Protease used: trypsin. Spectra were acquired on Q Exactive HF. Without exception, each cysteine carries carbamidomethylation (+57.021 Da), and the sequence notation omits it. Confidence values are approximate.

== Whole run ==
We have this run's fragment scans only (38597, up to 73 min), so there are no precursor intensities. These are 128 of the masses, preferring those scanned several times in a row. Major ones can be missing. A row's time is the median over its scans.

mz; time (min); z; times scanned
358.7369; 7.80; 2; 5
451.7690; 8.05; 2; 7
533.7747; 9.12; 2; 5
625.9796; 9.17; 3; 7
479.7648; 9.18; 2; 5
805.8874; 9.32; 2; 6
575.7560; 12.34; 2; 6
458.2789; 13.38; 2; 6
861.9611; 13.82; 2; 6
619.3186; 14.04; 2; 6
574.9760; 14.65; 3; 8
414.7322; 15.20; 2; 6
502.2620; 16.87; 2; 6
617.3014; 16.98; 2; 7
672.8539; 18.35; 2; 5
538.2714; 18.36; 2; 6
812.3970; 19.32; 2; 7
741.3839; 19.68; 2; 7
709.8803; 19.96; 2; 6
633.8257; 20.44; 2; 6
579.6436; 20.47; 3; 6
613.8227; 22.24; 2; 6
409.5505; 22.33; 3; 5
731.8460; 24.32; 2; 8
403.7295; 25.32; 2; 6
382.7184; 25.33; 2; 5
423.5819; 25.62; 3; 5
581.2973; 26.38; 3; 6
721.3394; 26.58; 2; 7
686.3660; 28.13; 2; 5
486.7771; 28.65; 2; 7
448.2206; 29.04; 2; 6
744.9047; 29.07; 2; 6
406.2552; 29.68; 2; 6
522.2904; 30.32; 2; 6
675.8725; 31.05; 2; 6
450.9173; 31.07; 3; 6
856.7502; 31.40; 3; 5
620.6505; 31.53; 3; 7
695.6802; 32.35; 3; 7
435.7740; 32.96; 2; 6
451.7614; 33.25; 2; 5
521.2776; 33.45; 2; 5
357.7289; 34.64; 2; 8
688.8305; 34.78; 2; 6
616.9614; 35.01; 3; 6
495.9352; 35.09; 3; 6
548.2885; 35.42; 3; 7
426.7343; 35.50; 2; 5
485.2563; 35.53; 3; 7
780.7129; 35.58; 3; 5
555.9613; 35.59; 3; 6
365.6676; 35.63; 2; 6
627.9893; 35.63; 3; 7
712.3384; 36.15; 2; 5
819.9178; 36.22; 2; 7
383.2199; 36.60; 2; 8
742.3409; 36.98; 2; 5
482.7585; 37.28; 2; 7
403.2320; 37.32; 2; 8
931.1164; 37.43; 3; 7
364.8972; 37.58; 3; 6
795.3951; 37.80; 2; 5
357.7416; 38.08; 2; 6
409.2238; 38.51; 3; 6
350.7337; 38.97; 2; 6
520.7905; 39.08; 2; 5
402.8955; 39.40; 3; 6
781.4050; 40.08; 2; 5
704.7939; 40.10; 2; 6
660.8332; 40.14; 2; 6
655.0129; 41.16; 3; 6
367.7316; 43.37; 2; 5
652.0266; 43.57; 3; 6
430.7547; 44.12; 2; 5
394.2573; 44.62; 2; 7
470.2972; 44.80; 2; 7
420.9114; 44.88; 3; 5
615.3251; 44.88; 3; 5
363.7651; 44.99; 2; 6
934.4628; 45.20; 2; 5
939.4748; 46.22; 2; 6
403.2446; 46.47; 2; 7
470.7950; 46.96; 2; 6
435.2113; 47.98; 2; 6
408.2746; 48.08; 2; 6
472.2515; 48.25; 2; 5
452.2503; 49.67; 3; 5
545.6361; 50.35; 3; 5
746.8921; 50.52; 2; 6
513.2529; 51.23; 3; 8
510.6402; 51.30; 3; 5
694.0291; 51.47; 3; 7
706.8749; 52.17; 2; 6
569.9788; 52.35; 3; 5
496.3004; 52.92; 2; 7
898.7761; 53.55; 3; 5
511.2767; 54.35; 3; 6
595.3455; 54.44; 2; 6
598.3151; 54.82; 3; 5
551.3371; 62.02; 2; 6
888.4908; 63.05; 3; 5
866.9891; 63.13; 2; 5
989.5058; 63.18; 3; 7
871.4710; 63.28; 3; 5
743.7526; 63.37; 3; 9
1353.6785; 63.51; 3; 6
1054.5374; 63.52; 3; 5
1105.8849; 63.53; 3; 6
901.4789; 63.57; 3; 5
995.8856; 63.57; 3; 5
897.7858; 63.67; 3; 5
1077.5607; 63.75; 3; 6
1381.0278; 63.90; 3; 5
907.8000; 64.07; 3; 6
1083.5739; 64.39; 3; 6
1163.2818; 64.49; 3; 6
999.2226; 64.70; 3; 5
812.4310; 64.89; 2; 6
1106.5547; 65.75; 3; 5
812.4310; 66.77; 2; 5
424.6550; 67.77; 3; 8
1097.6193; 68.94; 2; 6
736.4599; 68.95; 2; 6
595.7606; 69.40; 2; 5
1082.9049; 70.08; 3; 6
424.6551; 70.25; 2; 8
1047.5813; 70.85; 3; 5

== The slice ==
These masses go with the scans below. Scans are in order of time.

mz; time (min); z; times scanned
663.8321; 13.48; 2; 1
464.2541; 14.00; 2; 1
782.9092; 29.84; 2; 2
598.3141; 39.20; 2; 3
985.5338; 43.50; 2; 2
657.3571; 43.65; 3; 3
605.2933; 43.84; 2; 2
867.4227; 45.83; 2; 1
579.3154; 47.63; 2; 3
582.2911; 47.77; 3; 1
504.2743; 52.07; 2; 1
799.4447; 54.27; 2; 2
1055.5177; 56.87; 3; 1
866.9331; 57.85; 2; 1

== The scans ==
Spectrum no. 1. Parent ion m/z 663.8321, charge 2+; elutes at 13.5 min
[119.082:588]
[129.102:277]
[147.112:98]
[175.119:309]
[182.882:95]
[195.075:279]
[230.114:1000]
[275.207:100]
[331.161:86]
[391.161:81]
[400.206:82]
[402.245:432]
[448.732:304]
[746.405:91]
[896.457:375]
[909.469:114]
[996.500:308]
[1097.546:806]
Fragment ions: y1 (147.112); y2 (275.207); y6 (746.405); y7 (909.469); y8 (996.500); y9 (1097.546); b2 (230.114); b3 (331.161); y1-H2O (129.102)
Peptide: TQTSYEDNIKK
Chance of being right: 95%

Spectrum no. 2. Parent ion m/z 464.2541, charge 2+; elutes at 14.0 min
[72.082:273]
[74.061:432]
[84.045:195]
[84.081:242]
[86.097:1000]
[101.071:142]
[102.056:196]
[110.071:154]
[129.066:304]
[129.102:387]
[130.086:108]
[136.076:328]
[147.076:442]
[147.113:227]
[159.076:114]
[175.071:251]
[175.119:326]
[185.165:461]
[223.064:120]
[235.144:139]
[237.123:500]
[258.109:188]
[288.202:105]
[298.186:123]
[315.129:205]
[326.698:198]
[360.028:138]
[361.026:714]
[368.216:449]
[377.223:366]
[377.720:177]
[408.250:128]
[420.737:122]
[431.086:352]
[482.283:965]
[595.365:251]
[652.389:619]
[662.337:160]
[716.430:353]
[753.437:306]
Fragment ions: y1 (175.119); y2 (288.202); y4 (482.283); y5 (595.365); y5^2 (298.186); y6 (652.389); y6^2 (326.698); y7 (753.437); y7^2 (377.223); y8^2 (420.737); b2 (175.071); y7-H2O^2 (368.216); b3-H2O (258.109); b4-H2O (315.129); a2 (147.076); int. TG (159.076); immonium T (74.061); immonium L/I (86.097); immonium H (110.071)
Peptide: SSTGIGHLR
Chance of being right: 99%

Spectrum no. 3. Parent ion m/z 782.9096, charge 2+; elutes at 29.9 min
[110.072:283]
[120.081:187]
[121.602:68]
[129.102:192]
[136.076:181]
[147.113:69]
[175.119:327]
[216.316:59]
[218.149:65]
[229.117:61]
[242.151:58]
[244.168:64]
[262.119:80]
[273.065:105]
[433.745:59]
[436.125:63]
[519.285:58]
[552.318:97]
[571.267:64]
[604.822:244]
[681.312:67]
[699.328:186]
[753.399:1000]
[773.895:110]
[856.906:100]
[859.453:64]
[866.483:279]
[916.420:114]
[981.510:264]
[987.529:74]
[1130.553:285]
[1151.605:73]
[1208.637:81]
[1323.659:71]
Fragment ions: y1 (175.119); y4 (519.285); y6 (753.399); y7 (866.483); y7^2 (433.745); y8 (981.510); y10 (1151.605); y11 (1208.637); y11^2 (604.822); y12 (1323.659); b3 (242.151); b8 (699.328); parent-H2O^2 (773.895); int. LD (229.117); immonium H (110.072)
Peptide: GALDGGIDIPHSEKR
Chance of being right: 50%
Close rivals: GALDGGLDIPHSEKR (confidence 50%)
I/L variants: identical fragment masses.

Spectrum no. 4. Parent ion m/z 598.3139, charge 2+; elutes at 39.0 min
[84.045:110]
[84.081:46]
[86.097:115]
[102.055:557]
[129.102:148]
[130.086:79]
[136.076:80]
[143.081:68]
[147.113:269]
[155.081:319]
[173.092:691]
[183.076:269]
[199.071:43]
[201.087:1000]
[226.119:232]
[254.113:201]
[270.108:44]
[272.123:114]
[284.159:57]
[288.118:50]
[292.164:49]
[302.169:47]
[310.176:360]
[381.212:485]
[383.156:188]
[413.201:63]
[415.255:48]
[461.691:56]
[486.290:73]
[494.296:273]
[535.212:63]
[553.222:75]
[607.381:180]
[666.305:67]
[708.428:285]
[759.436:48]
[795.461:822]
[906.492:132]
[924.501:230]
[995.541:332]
Fragment ions: y1 (147.113); y2 (310.176); y3 (381.212); y4 (494.296); y5 (607.381); y6 (708.428); y7 (795.461); y8 (924.501); y9 (995.541); b2 (201.087); b3 (272.123); y1-H2O (129.102); y1-NH3 (130.086); y2-H2O (292.164); y8-H2O (906.492); b2-H2O (183.076); b3-H2O (254.113); b4-H2O (383.156); a1 (102.055); a2 (173.092); int. AA (143.081); int. AES-H2O (270.108); int. STL-H2O (284.159); int. AES (288.118); int. STL (302.169); int. STLL (415.255); immonium E-H2O (84.045); immonium K-NH3 (84.081); immonium L/I (86.097); immonium Y (136.076)
Peptide: EAAESTLLAYK
Chance of being right: 99%

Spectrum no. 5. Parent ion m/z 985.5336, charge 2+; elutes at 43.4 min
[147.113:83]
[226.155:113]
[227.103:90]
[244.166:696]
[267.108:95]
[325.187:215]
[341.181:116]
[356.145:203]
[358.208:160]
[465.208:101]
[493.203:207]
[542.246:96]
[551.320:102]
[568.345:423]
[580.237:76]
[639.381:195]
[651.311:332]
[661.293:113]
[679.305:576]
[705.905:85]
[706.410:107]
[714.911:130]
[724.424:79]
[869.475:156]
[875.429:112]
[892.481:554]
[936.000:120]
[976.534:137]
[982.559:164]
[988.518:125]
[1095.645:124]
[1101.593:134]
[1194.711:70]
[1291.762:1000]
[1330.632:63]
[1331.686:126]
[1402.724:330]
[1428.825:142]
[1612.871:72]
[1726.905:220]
Fragment ions: y1 (147.113); y2 (244.166); y3 (358.208); y5 (568.345); y6 (639.381); y8 (869.475); y9 (982.559); y10 (1095.645); y11 (1194.711); y12 (1291.762); y13 (1428.825); y13^2 (714.911); y16^2 (892.481); y17^2 (936.000); b5 (542.246); b6 (679.305); b8 (875.429); b9 (988.518); b10 (1101.593); b12 (1331.686); b13 (1402.724); b15 (1612.871); b16 (1726.905); y2-H2O (226.155); y3-NH3 (341.181); y5-NH3 (551.320); y13-H2O^2 (705.905); b6-H2O (661.293); a6 (651.311); parent-H2O^2 (976.534); int. PE (227.103); int. EH (267.108); int. PLN (325.187); int. PEE (356.145); int. PEEH (493.203); y13-H2O^2+i (706.410)
Peptide: VSPEEHPVLLTEAPLNPK
Chance of being right: 99%

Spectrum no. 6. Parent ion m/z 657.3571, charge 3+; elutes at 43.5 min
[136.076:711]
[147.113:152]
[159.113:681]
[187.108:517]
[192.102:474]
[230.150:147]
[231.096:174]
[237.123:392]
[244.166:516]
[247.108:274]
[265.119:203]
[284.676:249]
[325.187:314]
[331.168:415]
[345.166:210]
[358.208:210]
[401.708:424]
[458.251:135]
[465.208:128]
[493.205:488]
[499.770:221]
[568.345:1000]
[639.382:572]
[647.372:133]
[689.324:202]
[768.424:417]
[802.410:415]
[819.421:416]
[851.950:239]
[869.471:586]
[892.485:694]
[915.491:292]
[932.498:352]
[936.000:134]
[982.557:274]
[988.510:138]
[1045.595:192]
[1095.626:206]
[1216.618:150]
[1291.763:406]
The same neutral mass as scan 5, in a different charge state and at about the same time. Recurring here: scan 5's y3, y5, y6, y8, y9, y12, y16^2 and y17^2.
Fragment ions: y1 (147.113); y2 (244.166); y3 (358.208); y5 (568.345); y5^2 (284.676); y6 (639.382); y7 (768.424); y8 (869.471); y9 (982.557); y12 (1291.763); y16^2 (892.485); y17^2 (936.000); b2 (187.108); b9 (988.510); a2 (159.113); int. TE (231.096); int. PLN (325.187); int. PEEH (493.205); int. PEEHPV (689.324)
Peptide: VSPEEHPVLLTEAPLNPK
Chance of being right: 99%

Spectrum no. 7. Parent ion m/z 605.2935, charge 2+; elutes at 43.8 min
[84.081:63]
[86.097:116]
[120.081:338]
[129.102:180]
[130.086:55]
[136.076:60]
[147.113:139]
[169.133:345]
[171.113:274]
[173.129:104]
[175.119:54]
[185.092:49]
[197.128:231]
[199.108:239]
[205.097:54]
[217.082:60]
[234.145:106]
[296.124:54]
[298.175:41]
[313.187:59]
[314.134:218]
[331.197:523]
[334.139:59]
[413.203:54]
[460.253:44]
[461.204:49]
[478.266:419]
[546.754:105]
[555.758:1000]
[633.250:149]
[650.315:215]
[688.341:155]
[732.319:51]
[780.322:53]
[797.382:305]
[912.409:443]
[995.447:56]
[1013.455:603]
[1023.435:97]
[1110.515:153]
Fragment ions: y1 (147.113); y2 (234.145); y3 (331.197); y4 (478.266); y6 (650.315); y7 (797.382); y8 (912.409); y9 (1013.455); y10 (1110.515); y10^2 (555.758); b2 (197.128); b3 (298.175); b4 (413.203); b7 (732.319); y1-H2O (129.102); y1-NH3 (130.086); y3-H2O (313.187); y4-H2O (460.253); y9-H2O (995.447); y10-H2O^2 (546.754); a2 (169.133); int. PT-CO (171.113); int. PS (185.092); int. PT (199.108); int. FG (205.097); int. TD (217.082); int. PTD-H2O (296.124); int. PTD (314.134); int. PTDF (461.204); int. PTDFGD (633.250); immonium K-NH3 (84.081); immonium F (120.081)
Peptide: VPTDFGDFPSK
Chance of being right: 99%

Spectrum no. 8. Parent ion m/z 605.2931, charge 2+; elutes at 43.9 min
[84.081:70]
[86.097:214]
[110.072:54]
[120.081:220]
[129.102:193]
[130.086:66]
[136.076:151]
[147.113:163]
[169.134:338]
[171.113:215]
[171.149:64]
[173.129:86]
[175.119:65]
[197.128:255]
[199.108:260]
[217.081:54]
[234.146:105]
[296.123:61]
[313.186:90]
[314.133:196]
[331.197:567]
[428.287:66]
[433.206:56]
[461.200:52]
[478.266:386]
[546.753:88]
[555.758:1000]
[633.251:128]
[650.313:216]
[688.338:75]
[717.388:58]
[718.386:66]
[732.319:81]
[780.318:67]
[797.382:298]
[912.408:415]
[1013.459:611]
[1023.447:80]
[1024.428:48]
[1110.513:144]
The same precursor as scan 7 and at about the same time. The peaks in common include scan 7's y3, y4, y6, y7, y8, y9, y10 and y10^2.
Fragment ions: y1 (147.113); y2 (234.146); y3 (331.197); y4 (478.266); y6 (650.313); y7 (797.382); y8 (912.408); y9 (1013.459); y10 (1110.513); y10^2 (555.758); b2 (197.128); b7 (732.319); y1-H2O (129.102); y1-NH3 (130.086); y3-H2O (313.186); y10-H2O^2 (546.753); a2 (169.134); int. PT-CO (171.113); int. PT (199.108); int. TD (217.081); int. PTD-H2O (296.123); int. PTD (314.133); int. PTDF (461.200); int. PTDFGD (633.251); immonium K-NH3 (84.081); immonium F (120.081)
Peptide: VPTDFGDFPSK
Chance of being right: 99%

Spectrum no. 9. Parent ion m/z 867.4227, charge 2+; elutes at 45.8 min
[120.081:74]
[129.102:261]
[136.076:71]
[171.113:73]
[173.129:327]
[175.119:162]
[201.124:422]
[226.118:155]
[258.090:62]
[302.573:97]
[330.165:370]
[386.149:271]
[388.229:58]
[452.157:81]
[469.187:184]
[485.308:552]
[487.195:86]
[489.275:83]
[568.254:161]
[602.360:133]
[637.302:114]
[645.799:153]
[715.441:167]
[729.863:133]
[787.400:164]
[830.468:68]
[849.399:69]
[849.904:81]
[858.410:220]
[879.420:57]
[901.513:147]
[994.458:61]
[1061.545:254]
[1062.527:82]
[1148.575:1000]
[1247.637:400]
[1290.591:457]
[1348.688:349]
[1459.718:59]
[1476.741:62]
Fragment ions: y1 (175.119); y4 (388.229); y5 (489.275); y6 (602.360); y7 (715.441); y8 (830.468); y9 (901.513); y10 (1061.545); y11 (1148.575); y14 (1476.741); y15^2 (787.400); b2 (258.090); y14-NH3 (1459.718); parent-H2O^2 (858.410)
Peptide: CPRTASCADILTAAAR
Chance of being right: 99%

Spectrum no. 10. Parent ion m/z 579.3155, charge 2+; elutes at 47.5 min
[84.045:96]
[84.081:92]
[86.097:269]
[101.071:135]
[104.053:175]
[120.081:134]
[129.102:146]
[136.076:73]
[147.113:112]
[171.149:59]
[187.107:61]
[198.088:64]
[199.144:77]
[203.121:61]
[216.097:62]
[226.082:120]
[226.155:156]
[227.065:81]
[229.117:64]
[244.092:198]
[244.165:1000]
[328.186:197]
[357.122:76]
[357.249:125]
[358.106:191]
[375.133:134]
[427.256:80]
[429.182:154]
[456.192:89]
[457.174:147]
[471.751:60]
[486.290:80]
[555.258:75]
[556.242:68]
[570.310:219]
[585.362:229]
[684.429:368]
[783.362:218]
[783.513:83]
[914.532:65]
Fragment ions: y1 (147.113); y2 (244.165); y6 (684.429); y8 (914.532); b2 (244.092); b3 (375.133); y1-H2O (129.102); y2-H2O (226.155); b2-H2O (226.082); b2-NH3 (227.065); b3-H2O (357.122); b3-NH3 (358.106); b4-H2O (456.192); b4-NH3 (457.174); a1 (101.071); a2 (216.097); parent-H2O^2 (570.310); int. VE (229.117); int. VEV (328.186); immonium E-H2O (84.045); immonium K-NH3 (84.081); immonium L/I (86.097); immonium M (104.053)
Peptide: QDMVIVEVPK
Chance of being right: 65%
Close rivals: QDMVVIEVPK (confidence 35%)
These differ by one swap of neighbours.

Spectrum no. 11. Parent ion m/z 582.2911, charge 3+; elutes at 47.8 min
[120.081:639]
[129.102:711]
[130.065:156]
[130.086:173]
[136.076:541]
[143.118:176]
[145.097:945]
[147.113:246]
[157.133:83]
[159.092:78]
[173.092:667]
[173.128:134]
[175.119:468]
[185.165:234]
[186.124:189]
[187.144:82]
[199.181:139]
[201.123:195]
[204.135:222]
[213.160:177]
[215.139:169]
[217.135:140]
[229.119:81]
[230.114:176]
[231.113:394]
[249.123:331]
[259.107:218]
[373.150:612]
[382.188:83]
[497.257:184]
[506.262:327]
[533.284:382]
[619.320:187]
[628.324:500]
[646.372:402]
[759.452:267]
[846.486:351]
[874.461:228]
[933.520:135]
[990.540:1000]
Fragment ions: y1 (147.113); y2 (204.135); y9 (874.461); y10^2 (506.262); y12^2 (628.324); y1-H2O (129.102); y1-NH3 (130.086); y2-H2O (186.124); y10-H2O^2 (497.257); y12-H2O^2 (619.320); b2-H2O (259.107); b3-H2O (373.150); a2 (249.123); int. PFH (382.188); immonium F (120.081)
Peptide: EFNVPFHTDAAQALGK
Chance of being right: 90%

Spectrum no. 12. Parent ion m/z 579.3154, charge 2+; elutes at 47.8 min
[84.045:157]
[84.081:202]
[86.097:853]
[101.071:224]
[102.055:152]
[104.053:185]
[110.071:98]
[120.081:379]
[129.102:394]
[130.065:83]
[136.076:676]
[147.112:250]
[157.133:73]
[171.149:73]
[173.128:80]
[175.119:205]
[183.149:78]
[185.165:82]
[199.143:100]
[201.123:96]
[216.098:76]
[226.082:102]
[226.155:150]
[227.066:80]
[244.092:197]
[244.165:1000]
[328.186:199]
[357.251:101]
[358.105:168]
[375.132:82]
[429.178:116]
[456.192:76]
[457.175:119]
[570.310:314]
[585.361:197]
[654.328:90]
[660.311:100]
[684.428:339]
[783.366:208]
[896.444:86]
Fragment ions: y1 (147.112); y2 (244.165); y6 (684.428); b2 (244.092); b3 (375.132); y1-H2O (129.102); y2-H2O (226.155); b2-H2O (226.082); b2-NH3 (227.066); b3-NH3 (358.105); b4-H2O (456.192); b4-NH3 (457.175); b8-H2O (896.444); a1 (101.071); a2 (216.098); parent-H2O^2 (570.310); int. VEV (328.186); immonium E-H2O (84.045); immonium K-NH3 (84.081); immonium L/I (86.097); immonium E (102.055); immonium M (104.053)
Peptide: QDMVIVEVPK
Chance of being right: 98%

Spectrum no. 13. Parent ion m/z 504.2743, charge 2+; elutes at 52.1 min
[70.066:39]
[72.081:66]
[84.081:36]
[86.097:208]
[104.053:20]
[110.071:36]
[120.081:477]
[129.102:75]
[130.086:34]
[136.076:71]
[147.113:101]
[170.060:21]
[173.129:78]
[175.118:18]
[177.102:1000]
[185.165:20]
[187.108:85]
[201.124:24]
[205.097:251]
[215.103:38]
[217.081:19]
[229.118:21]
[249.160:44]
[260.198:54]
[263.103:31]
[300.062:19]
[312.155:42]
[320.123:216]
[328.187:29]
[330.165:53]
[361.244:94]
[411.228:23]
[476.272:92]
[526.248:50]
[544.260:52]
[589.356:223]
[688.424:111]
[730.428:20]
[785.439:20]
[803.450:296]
Fragment ions: y1 (147.113); y2 (260.198); y3 (361.244); y4 (476.272); y5 (589.356); y6 (688.424); y7 (803.450); b2 (205.097); b3 (320.123); y1-H2O (129.102); y1-NH3 (130.086); y7-H2O (785.439); a2 (177.102); int. DV-CO (187.108); int. ID-CO (201.124); int. DV (215.103); int. DT (217.081); int. ID (229.118); int. FD (263.103); int. IDT-H2O (312.155); int. DVI (328.187); int. IDT (330.165); immonium V (72.081); immonium K-NH3 (84.081); immonium L/I (86.097); immonium F (120.081)
Peptide: GFDVIDTIK
Chance of being right: 99%

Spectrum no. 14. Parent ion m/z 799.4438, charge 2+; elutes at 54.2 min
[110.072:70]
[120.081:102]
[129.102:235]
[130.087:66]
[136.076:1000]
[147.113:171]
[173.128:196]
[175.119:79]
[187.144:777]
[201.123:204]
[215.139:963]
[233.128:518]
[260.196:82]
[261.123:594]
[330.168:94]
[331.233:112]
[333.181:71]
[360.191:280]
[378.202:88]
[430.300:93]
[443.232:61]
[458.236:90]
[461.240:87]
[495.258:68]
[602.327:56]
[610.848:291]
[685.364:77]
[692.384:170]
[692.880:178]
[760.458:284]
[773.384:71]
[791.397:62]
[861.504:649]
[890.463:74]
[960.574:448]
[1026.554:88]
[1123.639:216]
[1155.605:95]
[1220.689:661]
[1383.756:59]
Fragment ions: y1 (147.113); y2 (260.196); y3 (331.233); y4 (430.300); y8 (760.458); y9 (861.504); y10 (960.574); y11 (1123.639); y12 (1220.689); y12^2 (610.848); y13 (1383.756); y13^2 (692.384); b2 (215.139); b3 (378.202); y1-H2O (129.102); y1-NH3 (130.087); b3-H2O (360.191); a2 (187.144); int. VT-CO (173.128); int. VT (201.123); int. YP-CO (233.128); int. YP (261.123); int. PYVT (461.240); immonium Y (136.076); y13^2+i (692.880)
Peptide: TLYPYVTGSSVVAIK
Chance of being right: 99%

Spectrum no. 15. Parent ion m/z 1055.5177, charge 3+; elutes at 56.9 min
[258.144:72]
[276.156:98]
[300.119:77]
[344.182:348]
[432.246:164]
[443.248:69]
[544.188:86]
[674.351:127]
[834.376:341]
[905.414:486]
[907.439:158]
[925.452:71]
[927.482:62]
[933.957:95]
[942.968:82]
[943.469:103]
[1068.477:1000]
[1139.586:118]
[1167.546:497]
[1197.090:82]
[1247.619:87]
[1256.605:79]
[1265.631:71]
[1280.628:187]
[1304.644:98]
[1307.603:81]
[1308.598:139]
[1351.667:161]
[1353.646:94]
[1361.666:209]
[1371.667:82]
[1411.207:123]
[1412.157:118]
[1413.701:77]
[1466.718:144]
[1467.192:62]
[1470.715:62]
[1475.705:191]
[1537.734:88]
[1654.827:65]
Fragment ions: y2 (276.156); y4 (432.246); y6 (674.351); y7 (834.376); y8 (905.414); y9 (1068.477); y10 (1167.546); y11 (1280.628); y12 (1351.667); y14 (1537.734); y21^2 (1139.586); y22^2 (1197.090); y23^2 (1247.619); y24^2 (1304.644); y25^2 (1361.666); y26^2 (1411.207); y27^2 (1475.705); b3 (344.182); b4 (443.248); b13 (1413.701); b17^2 (907.439); b18^2 (942.968); y2-H2O (258.144); y27-NH3^2 (1467.192); b18-H2O^2 (933.957); b18^2+i (943.469)
Peptide: TIEVNNTDAEGRLTLADALVYACNQGVEK
Chance of being right: 99%

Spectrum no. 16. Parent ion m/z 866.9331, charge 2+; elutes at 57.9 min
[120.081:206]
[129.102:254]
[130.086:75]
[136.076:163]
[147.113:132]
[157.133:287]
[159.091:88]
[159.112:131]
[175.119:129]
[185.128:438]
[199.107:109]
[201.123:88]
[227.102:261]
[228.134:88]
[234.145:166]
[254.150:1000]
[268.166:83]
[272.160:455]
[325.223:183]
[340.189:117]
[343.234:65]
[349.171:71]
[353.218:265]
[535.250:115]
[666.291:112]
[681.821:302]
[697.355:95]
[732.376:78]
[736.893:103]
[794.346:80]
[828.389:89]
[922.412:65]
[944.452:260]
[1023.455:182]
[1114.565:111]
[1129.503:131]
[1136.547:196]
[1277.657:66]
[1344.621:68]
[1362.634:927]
Fragment ions: y1 (147.113); y2 (234.145); y3 (349.171); y4 (535.250); y5 (666.291); y6 (794.346); y7 (922.412); y8 (1023.455); y9 (1136.547); y11 (1362.634); y11^2 (681.821); b2 (185.128); b3 (272.160); y1-H2O (129.102); y1-NH3 (130.086); y11-H2O (1344.621); b3-H2O (254.150); b4-H2O (353.218); a2 (157.133); int. PE-CO (199.107); int. LS (201.123); int. PE (227.102); int. PEL (340.189); int. PELTQQ (697.355); immonium W (159.091)
Peptide: ALSVPELTQQMWDSK
Chance of being right: 99%

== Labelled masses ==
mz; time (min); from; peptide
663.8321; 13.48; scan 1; TQTSYEDNIKK
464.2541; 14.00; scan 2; SSTGIGHLR
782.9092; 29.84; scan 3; GALDGGIDIPHSEKR (I or L uncertain)
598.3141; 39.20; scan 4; EAAESTLLAYK
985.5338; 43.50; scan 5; VSPEEHPVLLTEAPLNPK
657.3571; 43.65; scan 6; VSPEEHPVLLTEAPLNPK
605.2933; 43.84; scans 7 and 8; VPTDFGDFPSK
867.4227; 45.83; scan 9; CPRTASCADILTAAAR
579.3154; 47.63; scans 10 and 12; QDMVIVEVPK
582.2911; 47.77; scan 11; EFNVPFHTDAAQALGK
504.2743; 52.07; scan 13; GFDVIDTIK
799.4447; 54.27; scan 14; TLYPYVTGSSVVAIK
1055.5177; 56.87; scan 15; TIEVNNTDAEGRLTLADALVYACNQGVEK
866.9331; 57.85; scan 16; ALSVPELTQQMWDSK